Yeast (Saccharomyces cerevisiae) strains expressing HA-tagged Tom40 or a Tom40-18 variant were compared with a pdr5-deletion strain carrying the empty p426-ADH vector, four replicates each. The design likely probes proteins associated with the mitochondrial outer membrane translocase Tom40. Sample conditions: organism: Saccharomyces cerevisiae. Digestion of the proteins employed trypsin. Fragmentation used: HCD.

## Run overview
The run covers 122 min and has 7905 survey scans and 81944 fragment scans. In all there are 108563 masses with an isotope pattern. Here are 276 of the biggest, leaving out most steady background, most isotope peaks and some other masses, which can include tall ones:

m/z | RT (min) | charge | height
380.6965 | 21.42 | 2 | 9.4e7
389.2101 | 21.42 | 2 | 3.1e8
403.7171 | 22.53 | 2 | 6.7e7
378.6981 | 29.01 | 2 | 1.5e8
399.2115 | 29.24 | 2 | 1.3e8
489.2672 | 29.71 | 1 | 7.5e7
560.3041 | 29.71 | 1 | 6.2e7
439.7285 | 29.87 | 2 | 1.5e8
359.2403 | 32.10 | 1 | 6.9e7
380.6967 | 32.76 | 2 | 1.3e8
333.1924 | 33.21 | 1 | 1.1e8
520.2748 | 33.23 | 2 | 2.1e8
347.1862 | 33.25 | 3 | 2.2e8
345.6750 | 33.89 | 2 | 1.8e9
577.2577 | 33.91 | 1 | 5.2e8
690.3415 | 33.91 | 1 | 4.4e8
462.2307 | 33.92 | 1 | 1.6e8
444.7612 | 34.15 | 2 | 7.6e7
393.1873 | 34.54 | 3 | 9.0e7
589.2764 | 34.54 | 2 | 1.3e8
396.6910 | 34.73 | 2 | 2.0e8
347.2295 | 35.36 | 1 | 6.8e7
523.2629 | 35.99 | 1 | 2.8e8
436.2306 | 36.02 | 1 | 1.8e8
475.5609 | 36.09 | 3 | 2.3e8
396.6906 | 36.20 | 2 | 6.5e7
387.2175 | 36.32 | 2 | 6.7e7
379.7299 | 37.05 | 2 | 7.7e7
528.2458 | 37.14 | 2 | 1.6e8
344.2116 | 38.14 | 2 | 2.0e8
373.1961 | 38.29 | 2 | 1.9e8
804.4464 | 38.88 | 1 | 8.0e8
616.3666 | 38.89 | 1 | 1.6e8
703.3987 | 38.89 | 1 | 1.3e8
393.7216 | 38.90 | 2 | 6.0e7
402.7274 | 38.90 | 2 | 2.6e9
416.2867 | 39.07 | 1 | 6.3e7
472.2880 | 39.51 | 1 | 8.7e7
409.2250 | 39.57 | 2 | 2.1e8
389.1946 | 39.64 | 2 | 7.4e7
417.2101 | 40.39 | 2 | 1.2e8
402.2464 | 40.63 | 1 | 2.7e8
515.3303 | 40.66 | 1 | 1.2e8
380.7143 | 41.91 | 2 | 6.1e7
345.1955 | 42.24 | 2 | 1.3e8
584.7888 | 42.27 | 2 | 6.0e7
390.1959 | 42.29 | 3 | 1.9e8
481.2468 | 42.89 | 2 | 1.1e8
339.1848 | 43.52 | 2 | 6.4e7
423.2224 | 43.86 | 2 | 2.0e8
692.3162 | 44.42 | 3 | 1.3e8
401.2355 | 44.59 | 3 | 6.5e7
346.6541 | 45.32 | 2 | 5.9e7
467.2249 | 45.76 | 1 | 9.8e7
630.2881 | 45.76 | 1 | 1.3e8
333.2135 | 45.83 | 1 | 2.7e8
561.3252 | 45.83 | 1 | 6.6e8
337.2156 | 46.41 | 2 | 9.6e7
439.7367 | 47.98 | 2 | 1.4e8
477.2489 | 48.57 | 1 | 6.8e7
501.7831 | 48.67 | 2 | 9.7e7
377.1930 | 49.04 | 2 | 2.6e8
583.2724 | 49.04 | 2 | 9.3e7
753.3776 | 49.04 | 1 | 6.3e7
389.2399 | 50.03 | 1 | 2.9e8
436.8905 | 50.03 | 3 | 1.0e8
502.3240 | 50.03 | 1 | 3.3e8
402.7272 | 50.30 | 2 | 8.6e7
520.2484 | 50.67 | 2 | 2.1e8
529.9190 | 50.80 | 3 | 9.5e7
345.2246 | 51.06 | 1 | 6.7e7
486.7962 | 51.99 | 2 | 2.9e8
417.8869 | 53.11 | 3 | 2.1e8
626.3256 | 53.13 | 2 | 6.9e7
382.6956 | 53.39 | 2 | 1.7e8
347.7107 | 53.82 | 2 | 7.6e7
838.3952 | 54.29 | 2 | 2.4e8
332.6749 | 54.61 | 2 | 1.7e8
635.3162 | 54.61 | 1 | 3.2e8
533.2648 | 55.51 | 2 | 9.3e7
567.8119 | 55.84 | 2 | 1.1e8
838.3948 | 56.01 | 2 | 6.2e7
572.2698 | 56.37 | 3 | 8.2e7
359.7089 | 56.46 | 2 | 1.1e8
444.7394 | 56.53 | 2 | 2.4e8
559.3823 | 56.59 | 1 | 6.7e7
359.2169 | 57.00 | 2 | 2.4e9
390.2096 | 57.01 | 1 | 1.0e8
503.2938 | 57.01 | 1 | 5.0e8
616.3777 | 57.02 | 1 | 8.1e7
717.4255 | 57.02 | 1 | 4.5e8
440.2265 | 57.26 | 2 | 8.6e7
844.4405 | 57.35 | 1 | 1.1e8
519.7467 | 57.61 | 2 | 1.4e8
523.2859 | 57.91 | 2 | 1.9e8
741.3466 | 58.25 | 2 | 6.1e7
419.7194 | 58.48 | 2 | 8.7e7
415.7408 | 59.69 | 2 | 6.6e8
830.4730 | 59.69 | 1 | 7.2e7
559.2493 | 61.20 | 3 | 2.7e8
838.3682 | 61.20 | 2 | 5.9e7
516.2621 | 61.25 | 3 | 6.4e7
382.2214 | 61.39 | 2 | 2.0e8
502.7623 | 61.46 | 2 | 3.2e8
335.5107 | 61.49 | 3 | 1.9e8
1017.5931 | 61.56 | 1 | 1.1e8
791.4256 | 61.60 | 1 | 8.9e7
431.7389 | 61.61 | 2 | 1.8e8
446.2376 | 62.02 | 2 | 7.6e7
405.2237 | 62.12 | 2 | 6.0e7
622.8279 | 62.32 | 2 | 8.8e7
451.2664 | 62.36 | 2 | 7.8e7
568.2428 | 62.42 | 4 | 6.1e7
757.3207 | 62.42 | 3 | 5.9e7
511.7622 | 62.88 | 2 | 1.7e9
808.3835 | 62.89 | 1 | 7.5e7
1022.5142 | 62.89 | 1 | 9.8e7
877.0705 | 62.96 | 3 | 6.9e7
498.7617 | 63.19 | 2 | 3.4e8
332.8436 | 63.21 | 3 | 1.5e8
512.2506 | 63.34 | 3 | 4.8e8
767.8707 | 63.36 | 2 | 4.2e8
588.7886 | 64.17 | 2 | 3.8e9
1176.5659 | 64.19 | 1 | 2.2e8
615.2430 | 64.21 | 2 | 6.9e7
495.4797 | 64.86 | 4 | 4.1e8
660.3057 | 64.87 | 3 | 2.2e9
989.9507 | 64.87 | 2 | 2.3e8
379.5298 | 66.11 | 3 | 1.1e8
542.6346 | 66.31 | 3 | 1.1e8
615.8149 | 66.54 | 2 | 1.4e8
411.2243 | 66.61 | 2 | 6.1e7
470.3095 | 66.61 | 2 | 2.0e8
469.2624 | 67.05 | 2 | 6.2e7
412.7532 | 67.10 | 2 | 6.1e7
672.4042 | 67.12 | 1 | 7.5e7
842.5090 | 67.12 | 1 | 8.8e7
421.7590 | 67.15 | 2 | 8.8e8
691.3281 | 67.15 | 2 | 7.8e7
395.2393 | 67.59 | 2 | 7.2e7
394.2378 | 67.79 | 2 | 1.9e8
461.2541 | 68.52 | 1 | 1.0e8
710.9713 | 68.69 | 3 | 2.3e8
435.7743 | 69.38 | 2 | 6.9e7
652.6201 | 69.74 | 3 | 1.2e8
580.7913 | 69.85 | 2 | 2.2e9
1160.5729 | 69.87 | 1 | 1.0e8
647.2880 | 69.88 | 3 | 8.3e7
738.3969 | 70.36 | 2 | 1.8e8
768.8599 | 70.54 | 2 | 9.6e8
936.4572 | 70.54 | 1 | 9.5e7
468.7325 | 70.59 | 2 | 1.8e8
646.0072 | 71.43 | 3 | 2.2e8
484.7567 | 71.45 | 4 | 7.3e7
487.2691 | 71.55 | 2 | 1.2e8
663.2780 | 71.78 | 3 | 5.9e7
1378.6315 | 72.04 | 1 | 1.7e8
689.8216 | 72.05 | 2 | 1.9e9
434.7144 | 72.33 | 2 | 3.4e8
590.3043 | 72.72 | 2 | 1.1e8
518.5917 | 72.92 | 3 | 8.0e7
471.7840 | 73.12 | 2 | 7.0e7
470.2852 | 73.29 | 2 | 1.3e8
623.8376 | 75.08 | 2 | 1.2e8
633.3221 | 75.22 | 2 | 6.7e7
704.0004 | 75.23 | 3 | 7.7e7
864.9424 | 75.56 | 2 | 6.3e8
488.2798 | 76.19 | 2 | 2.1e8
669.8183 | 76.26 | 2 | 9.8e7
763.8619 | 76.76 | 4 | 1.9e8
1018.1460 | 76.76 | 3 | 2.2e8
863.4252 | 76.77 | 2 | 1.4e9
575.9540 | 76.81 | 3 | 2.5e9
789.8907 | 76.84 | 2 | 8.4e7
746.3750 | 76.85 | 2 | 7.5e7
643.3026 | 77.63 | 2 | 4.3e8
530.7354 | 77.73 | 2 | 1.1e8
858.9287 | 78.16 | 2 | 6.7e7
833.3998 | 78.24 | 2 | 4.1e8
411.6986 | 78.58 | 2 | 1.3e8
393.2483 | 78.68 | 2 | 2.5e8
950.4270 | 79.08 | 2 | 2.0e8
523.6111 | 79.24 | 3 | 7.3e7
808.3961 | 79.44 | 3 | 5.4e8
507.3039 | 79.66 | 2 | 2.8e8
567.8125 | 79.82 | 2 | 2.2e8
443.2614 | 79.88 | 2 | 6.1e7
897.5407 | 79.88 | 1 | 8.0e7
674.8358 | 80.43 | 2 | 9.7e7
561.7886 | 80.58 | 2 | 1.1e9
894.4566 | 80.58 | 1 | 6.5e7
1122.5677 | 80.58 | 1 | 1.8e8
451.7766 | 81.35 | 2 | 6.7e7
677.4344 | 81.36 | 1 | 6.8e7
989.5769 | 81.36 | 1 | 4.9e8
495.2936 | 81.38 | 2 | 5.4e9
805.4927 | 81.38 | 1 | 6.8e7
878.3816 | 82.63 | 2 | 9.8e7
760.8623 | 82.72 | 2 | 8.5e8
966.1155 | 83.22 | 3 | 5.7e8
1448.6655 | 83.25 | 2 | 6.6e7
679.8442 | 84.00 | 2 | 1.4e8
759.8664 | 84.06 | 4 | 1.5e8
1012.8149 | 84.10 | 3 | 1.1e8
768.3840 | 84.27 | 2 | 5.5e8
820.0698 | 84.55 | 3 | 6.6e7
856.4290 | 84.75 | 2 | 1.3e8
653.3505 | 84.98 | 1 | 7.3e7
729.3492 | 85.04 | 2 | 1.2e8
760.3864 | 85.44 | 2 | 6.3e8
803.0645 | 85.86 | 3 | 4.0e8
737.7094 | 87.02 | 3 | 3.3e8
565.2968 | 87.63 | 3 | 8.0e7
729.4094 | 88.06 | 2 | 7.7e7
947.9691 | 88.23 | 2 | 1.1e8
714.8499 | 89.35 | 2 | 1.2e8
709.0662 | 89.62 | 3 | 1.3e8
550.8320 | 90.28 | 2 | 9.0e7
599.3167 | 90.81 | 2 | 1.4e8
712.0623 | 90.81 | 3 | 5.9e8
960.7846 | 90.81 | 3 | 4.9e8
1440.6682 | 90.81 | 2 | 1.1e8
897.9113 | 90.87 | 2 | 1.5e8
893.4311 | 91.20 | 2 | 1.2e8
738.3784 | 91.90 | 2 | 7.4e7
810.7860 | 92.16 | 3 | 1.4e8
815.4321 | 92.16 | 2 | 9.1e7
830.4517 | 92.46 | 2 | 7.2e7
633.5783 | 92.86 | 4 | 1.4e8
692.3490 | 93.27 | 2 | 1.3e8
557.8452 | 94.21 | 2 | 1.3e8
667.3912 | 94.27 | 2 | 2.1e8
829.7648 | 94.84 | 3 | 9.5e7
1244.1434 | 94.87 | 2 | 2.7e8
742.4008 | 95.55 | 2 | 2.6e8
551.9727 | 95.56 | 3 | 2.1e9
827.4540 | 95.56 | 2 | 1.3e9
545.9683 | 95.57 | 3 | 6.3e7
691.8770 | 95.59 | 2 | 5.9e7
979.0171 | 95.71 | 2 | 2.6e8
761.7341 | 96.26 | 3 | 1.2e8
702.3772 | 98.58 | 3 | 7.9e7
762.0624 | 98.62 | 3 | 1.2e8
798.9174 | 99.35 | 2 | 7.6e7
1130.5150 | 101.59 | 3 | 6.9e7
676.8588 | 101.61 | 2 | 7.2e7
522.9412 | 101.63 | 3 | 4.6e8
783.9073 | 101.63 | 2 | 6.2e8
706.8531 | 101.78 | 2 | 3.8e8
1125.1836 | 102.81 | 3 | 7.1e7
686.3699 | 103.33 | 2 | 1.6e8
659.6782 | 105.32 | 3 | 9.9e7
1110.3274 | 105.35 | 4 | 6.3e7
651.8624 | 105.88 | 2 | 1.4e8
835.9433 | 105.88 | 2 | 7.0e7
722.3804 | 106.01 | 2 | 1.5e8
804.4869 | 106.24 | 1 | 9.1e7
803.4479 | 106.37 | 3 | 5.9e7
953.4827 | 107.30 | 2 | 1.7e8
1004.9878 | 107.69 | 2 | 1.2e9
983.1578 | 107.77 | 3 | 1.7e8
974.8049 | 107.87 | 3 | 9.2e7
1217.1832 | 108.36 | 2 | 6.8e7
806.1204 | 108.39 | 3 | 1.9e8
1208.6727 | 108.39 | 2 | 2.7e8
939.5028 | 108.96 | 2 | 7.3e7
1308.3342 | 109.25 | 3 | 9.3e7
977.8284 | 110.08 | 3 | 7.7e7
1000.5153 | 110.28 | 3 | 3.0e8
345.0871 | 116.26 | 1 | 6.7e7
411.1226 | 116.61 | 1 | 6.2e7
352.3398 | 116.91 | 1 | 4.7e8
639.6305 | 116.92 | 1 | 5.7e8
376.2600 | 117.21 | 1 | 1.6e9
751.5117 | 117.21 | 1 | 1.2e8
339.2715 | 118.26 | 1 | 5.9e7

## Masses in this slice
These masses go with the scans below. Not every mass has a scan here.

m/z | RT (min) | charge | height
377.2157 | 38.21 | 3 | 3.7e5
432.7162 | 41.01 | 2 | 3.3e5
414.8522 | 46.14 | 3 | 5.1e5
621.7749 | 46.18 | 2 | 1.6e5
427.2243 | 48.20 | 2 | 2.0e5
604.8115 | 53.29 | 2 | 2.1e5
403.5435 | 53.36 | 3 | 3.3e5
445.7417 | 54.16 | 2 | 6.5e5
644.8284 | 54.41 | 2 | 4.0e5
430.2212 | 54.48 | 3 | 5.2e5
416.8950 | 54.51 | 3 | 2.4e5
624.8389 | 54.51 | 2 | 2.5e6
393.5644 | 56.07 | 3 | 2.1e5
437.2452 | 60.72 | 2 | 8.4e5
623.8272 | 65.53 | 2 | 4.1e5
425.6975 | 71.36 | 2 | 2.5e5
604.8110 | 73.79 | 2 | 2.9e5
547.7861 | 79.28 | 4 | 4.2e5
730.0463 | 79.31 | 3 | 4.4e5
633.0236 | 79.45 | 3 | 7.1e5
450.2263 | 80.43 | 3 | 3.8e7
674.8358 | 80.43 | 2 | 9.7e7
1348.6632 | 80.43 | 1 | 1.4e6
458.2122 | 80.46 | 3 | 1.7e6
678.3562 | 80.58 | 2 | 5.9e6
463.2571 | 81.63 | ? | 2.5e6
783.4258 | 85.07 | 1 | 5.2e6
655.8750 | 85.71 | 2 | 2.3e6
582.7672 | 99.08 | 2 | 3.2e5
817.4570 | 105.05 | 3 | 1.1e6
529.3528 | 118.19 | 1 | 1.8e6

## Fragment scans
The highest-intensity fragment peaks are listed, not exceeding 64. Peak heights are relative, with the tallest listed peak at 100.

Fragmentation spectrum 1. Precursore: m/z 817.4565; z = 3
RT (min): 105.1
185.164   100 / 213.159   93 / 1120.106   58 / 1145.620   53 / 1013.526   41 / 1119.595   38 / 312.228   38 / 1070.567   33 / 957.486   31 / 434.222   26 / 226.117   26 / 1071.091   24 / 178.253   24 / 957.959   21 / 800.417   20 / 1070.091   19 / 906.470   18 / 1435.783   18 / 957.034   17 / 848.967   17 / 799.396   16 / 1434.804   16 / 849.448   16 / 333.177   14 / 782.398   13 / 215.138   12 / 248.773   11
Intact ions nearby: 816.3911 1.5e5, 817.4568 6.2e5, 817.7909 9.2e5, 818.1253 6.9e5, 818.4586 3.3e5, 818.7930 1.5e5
Putative peptide: VIVILTDVYGNKFNN[Deamidated]VLLTADK (35%); VIVILTDVYGN[Deamidated]KFNNVLLTADK (25%); VIVILTDVYGNKFN[Deamidated]NVLLTADK (25%)
Peak annotations (first sequence): 185.164 (a2), 213.159 (b2), 215.138 (internal-LT), 312.228 (b3), 333.177 (y3), 434.222 (y4), 906.470 (y16 2+), 1013.526 (y18 2+), 1070.091 (y19 2+), 1119.595 (y20 2+), 1120.106 (y20 2+ isotope)

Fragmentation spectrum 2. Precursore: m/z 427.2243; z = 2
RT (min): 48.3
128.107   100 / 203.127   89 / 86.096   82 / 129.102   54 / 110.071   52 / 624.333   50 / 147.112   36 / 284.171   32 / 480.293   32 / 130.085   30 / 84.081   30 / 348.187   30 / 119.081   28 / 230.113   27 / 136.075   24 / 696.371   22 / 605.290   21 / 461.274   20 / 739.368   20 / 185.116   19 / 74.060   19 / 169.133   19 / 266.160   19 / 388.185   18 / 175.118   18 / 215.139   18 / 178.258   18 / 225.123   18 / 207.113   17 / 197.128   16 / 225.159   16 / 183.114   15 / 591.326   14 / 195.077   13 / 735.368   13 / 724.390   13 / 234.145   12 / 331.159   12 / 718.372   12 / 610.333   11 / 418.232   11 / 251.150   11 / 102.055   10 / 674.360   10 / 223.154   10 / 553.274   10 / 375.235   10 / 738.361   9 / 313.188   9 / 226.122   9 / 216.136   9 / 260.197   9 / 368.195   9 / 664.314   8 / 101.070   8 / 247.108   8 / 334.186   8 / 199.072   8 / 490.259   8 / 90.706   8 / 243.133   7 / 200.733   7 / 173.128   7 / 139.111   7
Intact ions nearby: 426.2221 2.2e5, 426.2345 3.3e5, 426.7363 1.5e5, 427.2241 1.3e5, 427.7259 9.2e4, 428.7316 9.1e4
Putative peptide: TQYLNSK (99%)
Peak annotations: 74.060 (a1), 84.081 (immonium K-NH3), 86.096 (immonium L/I), 101.070 (immonium Q), 129.102 (y1-H2O), 130.085 (y1-NH3), 136.075 (immonium Y), 147.112 (y1), 216.136 (y2-H2O), 230.113 (b2), 234.145 (y2), 331.159 (y3-NH3), 348.187 (y3), 461.274 (y4), 624.333 (y5), 735.368 (y6-NH3)

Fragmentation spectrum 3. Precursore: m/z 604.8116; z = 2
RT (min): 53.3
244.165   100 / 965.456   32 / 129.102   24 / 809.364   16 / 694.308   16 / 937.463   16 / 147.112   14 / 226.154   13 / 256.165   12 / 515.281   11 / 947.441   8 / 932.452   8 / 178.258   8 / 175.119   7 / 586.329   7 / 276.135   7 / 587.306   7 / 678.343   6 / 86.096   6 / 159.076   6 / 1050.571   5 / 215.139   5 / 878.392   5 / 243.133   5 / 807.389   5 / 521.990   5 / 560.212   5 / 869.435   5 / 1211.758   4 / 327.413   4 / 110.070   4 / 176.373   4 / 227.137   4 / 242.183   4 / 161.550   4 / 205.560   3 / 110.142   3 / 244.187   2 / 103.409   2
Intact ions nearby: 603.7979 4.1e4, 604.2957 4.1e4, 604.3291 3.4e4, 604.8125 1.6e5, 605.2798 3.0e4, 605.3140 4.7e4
Putative peptide: SAIKDYATDPK (99%)
Peak annotations: 86.096 (immonium L/I), 129.102 (y1-H2O), 147.112 (y1), 159.076 (b2), 226.154 (y2-H2O), 227.137 (y2-NH3), 242.183 (internal-IK), 244.165 (y2), 515.281 (b5), 678.343 (b6), 809.364 (y7), 937.463 (y8), 947.441 (b9-H2O), 965.456 (b9)

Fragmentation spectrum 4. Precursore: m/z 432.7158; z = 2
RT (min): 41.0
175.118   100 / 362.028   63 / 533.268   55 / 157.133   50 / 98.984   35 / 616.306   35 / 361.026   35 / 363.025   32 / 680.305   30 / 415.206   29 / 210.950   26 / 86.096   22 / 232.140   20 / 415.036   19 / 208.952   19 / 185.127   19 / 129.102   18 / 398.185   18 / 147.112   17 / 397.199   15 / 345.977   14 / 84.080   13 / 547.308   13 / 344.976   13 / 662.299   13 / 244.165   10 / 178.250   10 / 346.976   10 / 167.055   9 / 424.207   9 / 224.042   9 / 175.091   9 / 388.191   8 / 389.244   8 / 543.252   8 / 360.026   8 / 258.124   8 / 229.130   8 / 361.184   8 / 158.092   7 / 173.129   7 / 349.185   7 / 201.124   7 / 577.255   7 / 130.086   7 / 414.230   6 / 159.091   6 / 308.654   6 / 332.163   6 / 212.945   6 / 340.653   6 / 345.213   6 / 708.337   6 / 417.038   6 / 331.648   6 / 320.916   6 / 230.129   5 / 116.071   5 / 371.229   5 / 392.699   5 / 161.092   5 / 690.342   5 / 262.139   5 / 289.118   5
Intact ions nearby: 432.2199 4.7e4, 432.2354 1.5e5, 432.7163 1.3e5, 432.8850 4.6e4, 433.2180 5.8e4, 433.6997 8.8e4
Putative peptide: ALM[Oxidation]TAEGR (99%)
Peak annotations: 86.096 (immonium L/I), 157.133 (a2), 158.092 (y1-NH3), 175.118 (y1), 185.127 (b2), 232.140 (y2), 308.654 (y6-CH4SO 2+), 331.648 (y6-H2O 2+), 332.163 (b3), 340.653 (y6 2+), 361.184 (y3), 388.191 (y7-H2O 2+), 397.199 (y7 2+), 415.206 (b4-H2O), 424.207 (prec-NH3 2+), 533.268 (y5), 616.306 (y6-CH4SO), 662.299 (y6-H2O), 680.305 (y6)

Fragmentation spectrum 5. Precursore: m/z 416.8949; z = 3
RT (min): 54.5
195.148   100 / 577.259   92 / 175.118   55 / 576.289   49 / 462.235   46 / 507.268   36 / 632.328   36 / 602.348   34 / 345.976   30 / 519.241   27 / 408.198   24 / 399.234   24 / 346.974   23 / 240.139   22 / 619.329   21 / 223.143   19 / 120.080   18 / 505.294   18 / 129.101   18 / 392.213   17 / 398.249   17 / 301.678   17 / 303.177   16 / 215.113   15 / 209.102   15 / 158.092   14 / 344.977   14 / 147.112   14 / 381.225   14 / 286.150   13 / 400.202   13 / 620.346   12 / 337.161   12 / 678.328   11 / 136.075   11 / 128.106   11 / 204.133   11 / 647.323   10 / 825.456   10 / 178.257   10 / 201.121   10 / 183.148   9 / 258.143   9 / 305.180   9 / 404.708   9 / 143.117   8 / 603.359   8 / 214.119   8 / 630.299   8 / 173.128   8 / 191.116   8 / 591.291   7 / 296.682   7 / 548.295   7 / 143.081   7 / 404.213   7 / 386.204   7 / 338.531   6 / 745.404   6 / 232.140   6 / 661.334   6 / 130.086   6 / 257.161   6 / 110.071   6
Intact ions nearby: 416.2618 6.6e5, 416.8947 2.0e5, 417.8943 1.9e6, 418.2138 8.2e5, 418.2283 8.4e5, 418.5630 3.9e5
Putative peptide: RFTGNAPLSTGK (99%)
Peak annotations: 120.080 (immonium F), 129.101 (y1-H2O), 130.086 (y1-NH3), 147.112 (y1), 204.133 (y2), 301.678 (y6 2+), 305.180 (y3), 392.213 (y4), 505.294 (y5), 548.295 (a5), 576.289 (b5), 602.348 (y6), 619.329 (a6), 630.299 (b6-NH3), 647.323 (b6)
Another precursor seems to contribute: AQHAVILDQEK (3+), giving 337.161 (b3), 404.213 (y3), 408.198 (b4), 507.268 (b5), 519.241 (y4), 620.346 (b6), 745.404 (y6)

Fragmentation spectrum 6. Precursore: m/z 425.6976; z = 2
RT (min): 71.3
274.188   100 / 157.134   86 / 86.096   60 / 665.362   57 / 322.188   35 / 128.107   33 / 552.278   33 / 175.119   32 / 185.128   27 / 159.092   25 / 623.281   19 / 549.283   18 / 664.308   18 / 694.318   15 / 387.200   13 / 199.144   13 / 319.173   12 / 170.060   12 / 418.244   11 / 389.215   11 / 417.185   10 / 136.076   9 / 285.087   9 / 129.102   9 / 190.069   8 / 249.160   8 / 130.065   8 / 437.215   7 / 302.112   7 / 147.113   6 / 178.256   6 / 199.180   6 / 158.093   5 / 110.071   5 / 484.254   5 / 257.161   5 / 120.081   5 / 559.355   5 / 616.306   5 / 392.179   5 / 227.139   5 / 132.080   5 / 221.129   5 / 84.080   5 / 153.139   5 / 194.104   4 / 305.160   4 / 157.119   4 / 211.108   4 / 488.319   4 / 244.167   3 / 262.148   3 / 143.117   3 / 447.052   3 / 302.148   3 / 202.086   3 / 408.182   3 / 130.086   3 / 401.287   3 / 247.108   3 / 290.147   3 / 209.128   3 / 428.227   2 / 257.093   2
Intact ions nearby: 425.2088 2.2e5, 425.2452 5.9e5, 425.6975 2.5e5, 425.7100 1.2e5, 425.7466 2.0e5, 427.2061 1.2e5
Putative peptide: WDMVGSR (99%)
Peak annotations: 158.093 (y1-NH3), 159.092 (immonium W), 175.119 (y1), 262.148 (y2), 302.112 (b2), 302.148 (y3-NH3), 319.173 (y3), 417.185 (prec-NH3 2+), 418.244 (y4), 549.283 (y5), 664.308 (y6)

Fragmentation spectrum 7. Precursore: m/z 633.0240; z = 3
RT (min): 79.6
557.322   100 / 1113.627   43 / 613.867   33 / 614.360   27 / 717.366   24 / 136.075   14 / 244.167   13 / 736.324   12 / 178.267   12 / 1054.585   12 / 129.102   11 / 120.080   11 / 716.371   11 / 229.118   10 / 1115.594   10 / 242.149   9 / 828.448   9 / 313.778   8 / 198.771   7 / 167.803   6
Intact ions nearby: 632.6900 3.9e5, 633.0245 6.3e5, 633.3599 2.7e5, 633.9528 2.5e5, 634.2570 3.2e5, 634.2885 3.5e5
Putative peptide: AAVEEGILPGGGTALVKASR at M+1 (60%)
Peak annotations: 229.118 (internal-VE), 242.149 (b3), 557.322 (y12 2+), 613.867 (y13 2+), 1113.627 (y12)

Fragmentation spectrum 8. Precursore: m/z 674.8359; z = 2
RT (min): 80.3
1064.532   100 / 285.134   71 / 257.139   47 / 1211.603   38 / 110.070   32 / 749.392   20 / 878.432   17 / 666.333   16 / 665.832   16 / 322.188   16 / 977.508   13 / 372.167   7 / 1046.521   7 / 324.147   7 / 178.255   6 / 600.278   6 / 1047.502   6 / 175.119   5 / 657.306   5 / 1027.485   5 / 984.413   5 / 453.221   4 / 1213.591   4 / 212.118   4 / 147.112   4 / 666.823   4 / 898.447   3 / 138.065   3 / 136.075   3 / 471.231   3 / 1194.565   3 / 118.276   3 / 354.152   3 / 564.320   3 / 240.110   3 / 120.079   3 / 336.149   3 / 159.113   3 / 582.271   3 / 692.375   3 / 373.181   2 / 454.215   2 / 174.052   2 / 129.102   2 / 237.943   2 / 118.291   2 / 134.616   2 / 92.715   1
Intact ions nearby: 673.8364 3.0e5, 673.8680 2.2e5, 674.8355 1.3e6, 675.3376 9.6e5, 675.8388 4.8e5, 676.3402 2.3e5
Putative peptide: HFSVEGQLEFR (99%)
Peak annotations: 110.070 (immonium H), 120.079 (immonium F), 175.119 (y1), 257.139 (a2), 285.134 (b2), 322.188 (y2), 354.152 (b3-H2O), 372.167 (b3), 453.221 (b4-H2O), 471.231 (b4), 564.320 (y4), 582.271 (b5-H2O), 600.278 (b5), 657.306 (b6), 665.832 (prec-H2O 2+), 666.333 (prec-NH3 2+), 692.375 (y5), 749.392 (y6), 878.432 (y7), 898.447 (b8), 977.508 (y8), 1027.485 (b9), 1046.521 (y9-H2O), 1047.502 (y9-NH3), 1064.532 (y9), 1194.565 (y10-NH3), 1211.603 (y10)

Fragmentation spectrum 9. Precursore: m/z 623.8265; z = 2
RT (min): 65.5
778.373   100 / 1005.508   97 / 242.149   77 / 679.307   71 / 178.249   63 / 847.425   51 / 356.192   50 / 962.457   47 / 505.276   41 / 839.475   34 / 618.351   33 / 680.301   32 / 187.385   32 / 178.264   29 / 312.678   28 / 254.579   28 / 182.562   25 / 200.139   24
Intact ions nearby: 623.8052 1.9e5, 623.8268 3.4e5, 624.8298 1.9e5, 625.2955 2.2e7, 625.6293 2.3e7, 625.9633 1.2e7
Putative peptide: IQNIVGSC[+71.0371]DVK (90%)
Peak annotations: 242.149 (b2), 356.192 (b3), 679.307 (y6), 778.373 (y7), 1005.508 (y9)

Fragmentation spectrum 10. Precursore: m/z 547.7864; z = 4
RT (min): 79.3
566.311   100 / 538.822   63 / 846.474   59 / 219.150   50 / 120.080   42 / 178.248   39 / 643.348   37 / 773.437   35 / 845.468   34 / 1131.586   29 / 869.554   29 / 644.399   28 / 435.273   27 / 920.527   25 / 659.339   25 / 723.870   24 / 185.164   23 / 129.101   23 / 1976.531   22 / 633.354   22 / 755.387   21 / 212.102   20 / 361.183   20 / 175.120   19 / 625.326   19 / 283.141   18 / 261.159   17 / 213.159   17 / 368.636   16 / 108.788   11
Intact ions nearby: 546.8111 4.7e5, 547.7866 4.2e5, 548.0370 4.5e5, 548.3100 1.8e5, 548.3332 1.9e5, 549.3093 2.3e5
Putative peptide: KDLGQTVEGEPNFEIDIKR (90%)
Peak annotations: 120.080 (immonium F), 175.120 (y1), 566.311 (y9 2+), 625.326 (b6-H2O), 643.348 (b6), 644.399 (y5), 659.339 (y11 2+), 723.870 (y12 2+), 773.437 (y6), 920.527 (y7)

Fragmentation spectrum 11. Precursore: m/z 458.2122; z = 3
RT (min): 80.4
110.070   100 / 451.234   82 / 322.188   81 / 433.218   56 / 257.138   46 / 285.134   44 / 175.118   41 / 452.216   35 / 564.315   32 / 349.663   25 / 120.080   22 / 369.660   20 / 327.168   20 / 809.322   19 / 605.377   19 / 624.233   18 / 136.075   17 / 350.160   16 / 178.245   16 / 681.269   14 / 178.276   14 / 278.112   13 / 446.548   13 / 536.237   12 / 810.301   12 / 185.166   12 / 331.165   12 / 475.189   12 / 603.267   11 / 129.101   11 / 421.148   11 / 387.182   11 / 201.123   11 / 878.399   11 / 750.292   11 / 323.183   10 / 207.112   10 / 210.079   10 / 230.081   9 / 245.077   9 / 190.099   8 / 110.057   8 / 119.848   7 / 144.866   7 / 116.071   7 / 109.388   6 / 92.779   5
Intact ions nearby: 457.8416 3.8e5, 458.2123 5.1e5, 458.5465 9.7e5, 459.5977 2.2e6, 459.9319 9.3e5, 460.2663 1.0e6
Relative to scan 8, this peptide measures about 23.96 Da heavier. The peaks in common include that scan's b2, y1, y2 and y4. Shifted by that mass: scan 8's b5 to 624.233, b6 to 681.269.
Putative peptide: HFSVEGQLEFR and an aluminium ion in place of three protons (+23.958 Da), position not fixed by the fragments (90%)
Peak annotations: 110.070 (immonium H), 120.080 (immonium F), 175.118 (y1), 257.138 (a2), 285.134 (b2), 322.188 (y2), 433.218 (y3-H2O), 451.234 (y3), 452.216 (prec-H2O 3+), 536.237 (y9-NH3 2+), 564.315 (y4), 624.233 (b5), 681.269 (b6), 809.322 (b7)

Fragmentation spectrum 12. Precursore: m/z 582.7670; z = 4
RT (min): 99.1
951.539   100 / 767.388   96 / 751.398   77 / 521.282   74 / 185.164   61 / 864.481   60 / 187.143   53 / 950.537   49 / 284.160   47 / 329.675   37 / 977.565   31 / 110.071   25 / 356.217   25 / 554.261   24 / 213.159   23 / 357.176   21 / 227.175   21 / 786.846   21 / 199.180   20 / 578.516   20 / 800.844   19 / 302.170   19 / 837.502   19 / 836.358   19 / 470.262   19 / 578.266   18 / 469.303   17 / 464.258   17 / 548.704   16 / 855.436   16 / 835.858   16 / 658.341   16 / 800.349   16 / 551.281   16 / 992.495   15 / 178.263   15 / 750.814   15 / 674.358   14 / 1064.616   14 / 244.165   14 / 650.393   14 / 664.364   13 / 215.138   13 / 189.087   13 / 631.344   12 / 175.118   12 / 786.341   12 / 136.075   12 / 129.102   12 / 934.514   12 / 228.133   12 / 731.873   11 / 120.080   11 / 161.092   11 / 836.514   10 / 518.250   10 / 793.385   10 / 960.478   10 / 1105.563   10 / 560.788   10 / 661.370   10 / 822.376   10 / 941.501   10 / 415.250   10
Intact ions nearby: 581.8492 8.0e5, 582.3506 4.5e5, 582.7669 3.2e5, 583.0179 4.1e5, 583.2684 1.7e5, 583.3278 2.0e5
Putative peptide: DNHATYQLDLFSGVAHGFAAR with a calcium ion in place of two protons (+37.947 Da); the site is not settled (40%)
Peak annotations: 110.071 (immonium H), 120.080 (immonium F), 136.075 (immonium Y), 175.118 (y1), 228.133 (internal-GVA), 329.675 (y6 2+), 357.176 (internal-QLD), 464.258 (y4), 470.262 (internal-QLDL), 521.282 (y5), 548.704 (b9 2+), 551.281 (y11-H2O 2+), 578.266 (prec-H2O 4+), 578.516 (prec-NH3 4+), 658.341 (y6), 750.814 (b13 2+), 800.349 (b14 2+), 800.844 (b14 2+ isotope), 835.858 (b15 2+), 836.358 (b15 2+ isotope)

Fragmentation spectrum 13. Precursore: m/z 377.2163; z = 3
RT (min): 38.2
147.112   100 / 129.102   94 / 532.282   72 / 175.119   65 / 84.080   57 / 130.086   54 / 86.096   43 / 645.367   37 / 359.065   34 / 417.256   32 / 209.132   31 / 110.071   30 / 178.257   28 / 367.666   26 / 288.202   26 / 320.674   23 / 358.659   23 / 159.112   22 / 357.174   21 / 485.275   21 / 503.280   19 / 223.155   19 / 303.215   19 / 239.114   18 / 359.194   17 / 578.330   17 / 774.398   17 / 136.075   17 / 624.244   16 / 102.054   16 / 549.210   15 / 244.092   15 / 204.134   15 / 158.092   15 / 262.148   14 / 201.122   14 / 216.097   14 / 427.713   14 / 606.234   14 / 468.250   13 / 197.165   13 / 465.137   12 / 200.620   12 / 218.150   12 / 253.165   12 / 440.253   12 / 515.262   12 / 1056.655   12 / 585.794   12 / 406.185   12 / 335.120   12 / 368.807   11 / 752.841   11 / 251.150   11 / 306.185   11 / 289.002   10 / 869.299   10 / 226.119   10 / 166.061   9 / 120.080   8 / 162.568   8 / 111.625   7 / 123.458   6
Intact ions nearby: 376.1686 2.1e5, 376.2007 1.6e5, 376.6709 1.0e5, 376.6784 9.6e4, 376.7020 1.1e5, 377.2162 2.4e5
Putative peptide: KLNEIDNKR (99%)
Peak annotations: 84.080 (immonium K-NH3), 86.096 (immonium L/I), 102.054 (immonium E), 158.092 (y1-NH3), 175.119 (y1), 200.620 (y3-NH3 2+), 209.132 (y3 2+), 303.215 (y2), 357.174 (internal-LNE), 417.256 (y3), 468.250 (b4-NH3), 485.275 (b4), 515.262 (y4-NH3), 532.282 (y4), 645.367 (y5), 774.398 (y6)

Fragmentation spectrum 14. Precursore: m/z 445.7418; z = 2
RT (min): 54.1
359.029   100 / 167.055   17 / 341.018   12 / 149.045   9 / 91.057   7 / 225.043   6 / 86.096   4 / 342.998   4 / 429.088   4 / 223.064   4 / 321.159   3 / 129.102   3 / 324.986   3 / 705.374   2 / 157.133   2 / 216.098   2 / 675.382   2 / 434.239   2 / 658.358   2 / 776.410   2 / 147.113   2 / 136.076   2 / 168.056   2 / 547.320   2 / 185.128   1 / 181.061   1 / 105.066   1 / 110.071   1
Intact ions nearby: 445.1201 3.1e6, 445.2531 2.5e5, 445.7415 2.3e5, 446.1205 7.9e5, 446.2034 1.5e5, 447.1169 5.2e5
Putative peptide: SQQLLC[+71.0371]K (90%)
Peak annotations: 86.096 (immonium L/I), 129.102 (y1-H2O), 147.113 (y1), 216.098 (b2), 321.159 (y2), 434.239 (y3), 547.320 (y4), 658.358 (y5-NH3), 675.382 (y5)

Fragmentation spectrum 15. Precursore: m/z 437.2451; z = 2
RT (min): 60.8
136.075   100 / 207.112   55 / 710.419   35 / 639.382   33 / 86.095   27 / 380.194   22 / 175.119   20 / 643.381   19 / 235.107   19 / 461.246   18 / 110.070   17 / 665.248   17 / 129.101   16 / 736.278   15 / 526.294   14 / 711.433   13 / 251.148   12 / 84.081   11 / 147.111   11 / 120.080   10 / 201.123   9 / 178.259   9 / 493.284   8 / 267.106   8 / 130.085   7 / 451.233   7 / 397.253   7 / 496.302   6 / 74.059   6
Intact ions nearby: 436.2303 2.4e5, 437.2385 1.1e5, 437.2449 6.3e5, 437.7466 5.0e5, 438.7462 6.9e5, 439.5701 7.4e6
Putative peptide: YALEHLK (99%)
Peak annotations: 84.081 (immonium K-NH3), 86.095 (immonium L/I), 110.070 (immonium H), 129.101 (y1-H2O), 130.085 (y1-NH3), 136.075 (immonium Y), 147.111 (y1), 207.112 (a2), 235.107 (b2), 251.148 (internal-HL), 267.106 (internal-EH), 380.194 (internal-LEH), 397.253 (y3), 526.294 (y4), 639.382 (y5), 710.419 (y6)

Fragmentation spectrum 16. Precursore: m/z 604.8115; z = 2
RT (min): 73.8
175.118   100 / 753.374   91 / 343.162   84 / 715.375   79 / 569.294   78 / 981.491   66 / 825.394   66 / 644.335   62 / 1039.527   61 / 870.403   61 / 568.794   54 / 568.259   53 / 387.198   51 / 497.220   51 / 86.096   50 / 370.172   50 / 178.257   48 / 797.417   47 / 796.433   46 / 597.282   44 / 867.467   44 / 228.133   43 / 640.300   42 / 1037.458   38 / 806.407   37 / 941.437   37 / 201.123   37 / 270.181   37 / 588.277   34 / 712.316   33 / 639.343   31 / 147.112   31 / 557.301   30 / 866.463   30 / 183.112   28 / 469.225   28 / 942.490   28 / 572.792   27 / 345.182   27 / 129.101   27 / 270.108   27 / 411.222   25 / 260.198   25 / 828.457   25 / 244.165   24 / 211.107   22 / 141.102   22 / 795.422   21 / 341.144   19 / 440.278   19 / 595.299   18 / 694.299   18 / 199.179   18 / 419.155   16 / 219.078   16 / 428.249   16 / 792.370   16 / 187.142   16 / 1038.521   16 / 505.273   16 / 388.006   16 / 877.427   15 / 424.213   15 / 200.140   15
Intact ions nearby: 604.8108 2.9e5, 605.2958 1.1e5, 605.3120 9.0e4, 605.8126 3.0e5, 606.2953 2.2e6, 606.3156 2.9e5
Putative peptide: LNDIISENYK (99%)
Peak annotations: 86.096 (immonium L/I), 129.101 (y1-H2O), 147.112 (y1), 200.140 (a2), 211.107 (b2-NH3), 228.133 (b2), 343.162 (b3), 424.213 (y3), 639.343 (b6-NH3), 640.300 (y5), 753.374 (y6), 866.463 (y7), 981.491 (y8)

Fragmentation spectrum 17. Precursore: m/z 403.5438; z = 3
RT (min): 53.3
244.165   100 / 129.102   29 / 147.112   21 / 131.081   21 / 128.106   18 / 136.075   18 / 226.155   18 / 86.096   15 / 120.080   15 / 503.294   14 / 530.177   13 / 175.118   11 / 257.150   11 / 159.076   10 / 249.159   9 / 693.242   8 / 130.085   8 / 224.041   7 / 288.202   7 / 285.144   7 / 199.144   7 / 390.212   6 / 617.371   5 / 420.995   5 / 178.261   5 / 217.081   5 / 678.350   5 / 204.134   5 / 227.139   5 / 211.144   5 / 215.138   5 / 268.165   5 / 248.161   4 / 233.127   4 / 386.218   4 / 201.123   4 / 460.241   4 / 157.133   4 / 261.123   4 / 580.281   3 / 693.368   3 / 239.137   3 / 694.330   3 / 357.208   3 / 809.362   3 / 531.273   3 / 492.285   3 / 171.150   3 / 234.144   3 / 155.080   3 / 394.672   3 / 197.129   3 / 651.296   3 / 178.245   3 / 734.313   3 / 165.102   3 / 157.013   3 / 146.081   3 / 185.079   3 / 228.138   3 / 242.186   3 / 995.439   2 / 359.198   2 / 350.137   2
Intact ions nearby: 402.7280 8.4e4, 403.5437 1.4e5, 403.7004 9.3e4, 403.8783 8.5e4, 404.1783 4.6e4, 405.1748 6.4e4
Same neutral mass as scan 3, in a different charge state and at about the same time. Shared peaks include that scan's b2, b6, y1, y2 and y7.
Putative peptide: SAIKDYATDPK (99%)
Peak annotations: 86.096 (immonium L/I), 129.102 (y1-H2O), 130.085 (y1-NH3), 131.081 (a2), 136.075 (immonium Y), 147.112 (y1), 159.076 (b2), 217.081 (internal-TD), 226.155 (y2-H2O), 227.139 (y2-NH3), 242.186 (internal-IK), 244.165 (y2), 359.198 (y3), 460.241 (y4), 531.273 (y5), 678.350 (b6), 694.330 (y6), 809.362 (y7)

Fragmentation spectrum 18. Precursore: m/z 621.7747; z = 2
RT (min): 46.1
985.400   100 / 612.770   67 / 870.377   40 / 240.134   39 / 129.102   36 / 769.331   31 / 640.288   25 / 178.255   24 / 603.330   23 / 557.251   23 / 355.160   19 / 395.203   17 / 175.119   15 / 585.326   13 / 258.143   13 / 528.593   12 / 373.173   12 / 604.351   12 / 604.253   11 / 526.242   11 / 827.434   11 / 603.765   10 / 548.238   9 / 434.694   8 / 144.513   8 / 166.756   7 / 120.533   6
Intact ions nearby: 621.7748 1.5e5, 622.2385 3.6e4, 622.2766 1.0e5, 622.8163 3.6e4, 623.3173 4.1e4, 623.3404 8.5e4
Putative peptide: EKDTENMGYR (99%)
Peak annotations: 175.119 (y1), 240.134 (b2-H2O), 258.143 (b2), 355.160 (b3-H2O), 373.173 (b3), 395.203 (y3), 526.242 (y4), 548.238 (y9-H2O 2+), 557.251 (y9 2+), 612.770 (prec-H2O 2+), 640.288 (y5), 769.331 (y6), 870.377 (y7), 985.400 (y8)

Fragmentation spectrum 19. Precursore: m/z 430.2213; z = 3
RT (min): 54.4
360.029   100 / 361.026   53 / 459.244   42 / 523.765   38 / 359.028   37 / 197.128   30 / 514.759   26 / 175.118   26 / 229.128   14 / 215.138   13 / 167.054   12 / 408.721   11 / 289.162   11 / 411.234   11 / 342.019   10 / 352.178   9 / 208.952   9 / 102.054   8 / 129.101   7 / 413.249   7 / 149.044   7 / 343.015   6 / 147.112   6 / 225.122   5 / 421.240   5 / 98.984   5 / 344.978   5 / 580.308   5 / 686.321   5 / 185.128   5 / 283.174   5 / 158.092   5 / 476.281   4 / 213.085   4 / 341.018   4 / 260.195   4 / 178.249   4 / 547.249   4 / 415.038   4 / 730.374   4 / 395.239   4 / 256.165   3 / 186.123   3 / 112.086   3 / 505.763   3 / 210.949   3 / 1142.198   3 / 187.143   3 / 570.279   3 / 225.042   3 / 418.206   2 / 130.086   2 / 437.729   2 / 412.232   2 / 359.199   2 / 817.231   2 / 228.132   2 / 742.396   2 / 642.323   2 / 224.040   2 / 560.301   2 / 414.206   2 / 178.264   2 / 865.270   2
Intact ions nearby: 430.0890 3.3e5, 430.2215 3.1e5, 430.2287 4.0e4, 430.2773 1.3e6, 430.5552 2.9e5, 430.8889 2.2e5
Putative peptide: ELETLREENR (99%)
Peak annotations: 102.054 (a1), 112.086 (immonium R-NH3), 158.092 (y1-NH3), 175.118 (y1), 215.138 (a2), 225.122 (b2-H2O), 289.162 (y2), 352.178 (y5 2+), 408.721 (y6 2+), 418.206 (y3), 459.244 (y7 2+), 514.759 (y8-H2O 2+), 523.765 (y8 2+), 547.249 (y4), 580.308 (y9 2+), 686.321 (y5-NH3)

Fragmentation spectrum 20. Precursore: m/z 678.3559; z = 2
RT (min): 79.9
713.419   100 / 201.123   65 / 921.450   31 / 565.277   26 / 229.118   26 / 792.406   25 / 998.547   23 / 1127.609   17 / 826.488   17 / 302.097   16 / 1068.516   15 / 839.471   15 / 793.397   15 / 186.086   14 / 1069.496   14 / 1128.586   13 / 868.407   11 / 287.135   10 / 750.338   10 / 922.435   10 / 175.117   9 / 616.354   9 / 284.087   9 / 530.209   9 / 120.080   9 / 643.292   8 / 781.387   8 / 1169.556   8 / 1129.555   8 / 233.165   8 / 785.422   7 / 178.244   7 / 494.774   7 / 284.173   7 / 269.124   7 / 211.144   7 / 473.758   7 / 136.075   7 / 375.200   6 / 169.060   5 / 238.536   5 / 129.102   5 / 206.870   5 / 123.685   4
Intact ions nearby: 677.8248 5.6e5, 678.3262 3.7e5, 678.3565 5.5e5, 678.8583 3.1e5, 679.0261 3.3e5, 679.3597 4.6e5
Putative peptide: DIEGDLPPTALSK (90%)
Peak annotations: 129.102 (y1-H2O), 201.123 (a2), 211.144 (internal-LP), 229.118 (b2), 284.087 (internal-EGD-H2O), 302.097 (internal-EGD), 530.209 (b5), 643.292 (b6), 713.419 (y7), 998.547 (y10)

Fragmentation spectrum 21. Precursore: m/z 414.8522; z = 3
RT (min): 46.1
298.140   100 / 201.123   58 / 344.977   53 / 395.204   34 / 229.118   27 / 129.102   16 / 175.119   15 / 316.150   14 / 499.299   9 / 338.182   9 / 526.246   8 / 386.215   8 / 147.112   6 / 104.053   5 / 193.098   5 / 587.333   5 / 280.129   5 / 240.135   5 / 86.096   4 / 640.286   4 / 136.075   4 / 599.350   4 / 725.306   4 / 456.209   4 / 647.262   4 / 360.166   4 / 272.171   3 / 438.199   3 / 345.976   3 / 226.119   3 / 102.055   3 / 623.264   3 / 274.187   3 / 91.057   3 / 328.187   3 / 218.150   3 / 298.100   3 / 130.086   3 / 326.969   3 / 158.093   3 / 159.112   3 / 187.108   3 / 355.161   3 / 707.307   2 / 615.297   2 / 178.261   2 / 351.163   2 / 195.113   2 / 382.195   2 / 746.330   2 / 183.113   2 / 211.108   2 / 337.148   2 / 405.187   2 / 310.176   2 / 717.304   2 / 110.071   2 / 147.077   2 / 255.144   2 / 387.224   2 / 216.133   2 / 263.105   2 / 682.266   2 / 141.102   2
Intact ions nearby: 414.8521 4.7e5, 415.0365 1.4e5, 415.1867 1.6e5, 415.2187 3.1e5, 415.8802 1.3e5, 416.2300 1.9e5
Same neutral mass as scan 18, in a different charge state and at about the same time. Shared peaks include that scan's y1, y3, y4 and y5.
Putative peptide: EKDTENMGYR (99%)
Peak annotations: 102.055 (a1), 104.053 (immonium M), 136.075 (immonium Y), 158.093 (y1-NH3), 175.119 (y1), 240.135 (b2-H2O), 338.182 (y2), 355.161 (b3-H2O), 395.204 (y3), 456.209 (b4-H2O), 526.246 (y4), 623.264 (y5-NH3), 640.286 (y5), 717.304 (b6)

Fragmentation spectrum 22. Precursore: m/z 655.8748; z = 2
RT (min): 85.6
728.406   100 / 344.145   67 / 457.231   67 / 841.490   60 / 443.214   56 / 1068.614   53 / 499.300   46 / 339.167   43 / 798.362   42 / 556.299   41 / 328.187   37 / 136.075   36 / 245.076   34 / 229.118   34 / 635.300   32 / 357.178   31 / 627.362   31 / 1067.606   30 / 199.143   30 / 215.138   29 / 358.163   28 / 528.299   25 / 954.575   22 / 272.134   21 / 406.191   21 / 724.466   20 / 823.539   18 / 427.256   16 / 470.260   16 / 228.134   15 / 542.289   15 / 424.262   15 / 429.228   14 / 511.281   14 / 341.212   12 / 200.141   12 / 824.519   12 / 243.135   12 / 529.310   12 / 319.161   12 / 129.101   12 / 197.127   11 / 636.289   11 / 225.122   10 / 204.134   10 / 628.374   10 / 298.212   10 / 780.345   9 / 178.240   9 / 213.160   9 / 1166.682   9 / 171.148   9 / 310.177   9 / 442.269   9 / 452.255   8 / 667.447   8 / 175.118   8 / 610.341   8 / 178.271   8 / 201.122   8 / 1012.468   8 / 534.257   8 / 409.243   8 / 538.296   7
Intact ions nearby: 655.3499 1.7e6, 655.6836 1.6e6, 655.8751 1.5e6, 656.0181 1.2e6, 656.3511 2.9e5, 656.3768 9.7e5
Putative peptide: EINLLTQPINR (99%)
Peak annotations: 175.118 (y1), 215.138 (a2), 225.122 (b2-H2O), 243.135 (b2), 272.134 (y2-NH3), 339.167 (b3-H2O), 357.178 (b3), 442.269 (a4), 452.255 (b4-H2O), 470.260 (b4), 499.300 (y4), 627.362 (y5), 728.406 (y6), 841.490 (y7), 954.575 (y8), 1068.614 (y9)

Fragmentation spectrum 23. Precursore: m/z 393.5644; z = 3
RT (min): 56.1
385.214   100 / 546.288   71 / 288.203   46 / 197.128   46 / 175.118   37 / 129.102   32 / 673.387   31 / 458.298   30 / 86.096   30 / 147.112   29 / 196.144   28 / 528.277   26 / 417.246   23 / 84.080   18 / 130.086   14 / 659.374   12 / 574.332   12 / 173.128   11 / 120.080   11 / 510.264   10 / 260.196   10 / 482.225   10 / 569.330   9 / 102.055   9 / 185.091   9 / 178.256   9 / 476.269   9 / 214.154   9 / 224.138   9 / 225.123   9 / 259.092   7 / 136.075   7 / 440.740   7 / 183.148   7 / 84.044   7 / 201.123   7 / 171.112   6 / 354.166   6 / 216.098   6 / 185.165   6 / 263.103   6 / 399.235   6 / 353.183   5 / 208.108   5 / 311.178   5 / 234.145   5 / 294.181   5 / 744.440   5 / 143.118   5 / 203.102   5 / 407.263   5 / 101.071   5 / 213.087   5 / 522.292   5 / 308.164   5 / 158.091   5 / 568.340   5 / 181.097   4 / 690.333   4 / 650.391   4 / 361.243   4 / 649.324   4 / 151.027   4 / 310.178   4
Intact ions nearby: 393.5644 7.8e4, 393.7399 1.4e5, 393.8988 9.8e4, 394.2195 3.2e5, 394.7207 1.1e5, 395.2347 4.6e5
Putative peptide: KVATEKDFLK (90%)
Peak annotations: 84.044 (immonium E-H2O), 84.080 (immonium K-NH3), 86.096 (immonium L/I), 102.055 (immonium E), 120.080 (immonium F), 129.102 (y1-H2O), 130.086 (y1-NH3), 147.112 (y1), 260.196 (y2), 407.263 (y3), 440.740 (y7 2+), 522.292 (y4), 650.391 (y5)

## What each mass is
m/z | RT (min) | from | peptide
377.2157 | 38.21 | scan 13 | KLNEIDNKR
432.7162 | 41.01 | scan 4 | ALM[Oxidation]TAEGR
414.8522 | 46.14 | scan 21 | EKDTENMGYR
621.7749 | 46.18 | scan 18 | EKDTENMGYR
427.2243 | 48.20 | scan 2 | TQYLNSK
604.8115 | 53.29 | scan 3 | SAIKDYATDPK
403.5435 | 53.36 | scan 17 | SAIKDYATDPK
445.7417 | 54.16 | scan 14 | SQQLLC[+71.0371]K
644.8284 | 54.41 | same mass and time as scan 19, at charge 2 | ELETLREENR
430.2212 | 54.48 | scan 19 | ELETLREENR
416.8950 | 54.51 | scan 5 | RFTGNAPLSTGK
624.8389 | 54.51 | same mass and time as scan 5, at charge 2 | RFTGNAPLSTGK
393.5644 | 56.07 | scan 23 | KVATEKDFLK
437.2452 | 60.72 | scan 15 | YALEHLK
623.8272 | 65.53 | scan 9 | IQNIVGSC[+71.0371]DVK
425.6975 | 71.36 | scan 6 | WDMVGSR
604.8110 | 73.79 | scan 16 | LNDIISENYK
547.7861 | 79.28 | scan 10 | KDLGQTVEGEPNFEIDIKR
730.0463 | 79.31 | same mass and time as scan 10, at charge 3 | KDLGQTVEGEPNFEIDIKR
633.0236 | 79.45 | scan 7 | AAVEEGILPGGGTALVKASR at M+1 (uncertain)
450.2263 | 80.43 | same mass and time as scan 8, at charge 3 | HFSVEGQLEFR
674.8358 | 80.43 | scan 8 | HFSVEGQLEFR
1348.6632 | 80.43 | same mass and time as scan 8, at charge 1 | HFSVEGQLEFR
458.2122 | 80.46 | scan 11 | HFSVEGQLEFR, carrying an aluminium ion in place of three protons (+23.958 Da) at an undetermined site
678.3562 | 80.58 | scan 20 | DIEGDLPPTALSK
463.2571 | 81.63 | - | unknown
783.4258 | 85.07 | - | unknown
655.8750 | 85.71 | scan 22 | EINLLTQPINR
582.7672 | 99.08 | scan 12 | DNHATYQLDLFSGVAHGFAAR + a calcium ion in place of two protons (+37.947 Da) (site open) (only a guess)
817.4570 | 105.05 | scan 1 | VIVILTDVYGNKFNN[Deamidated]VLLTADK (site uncertain)
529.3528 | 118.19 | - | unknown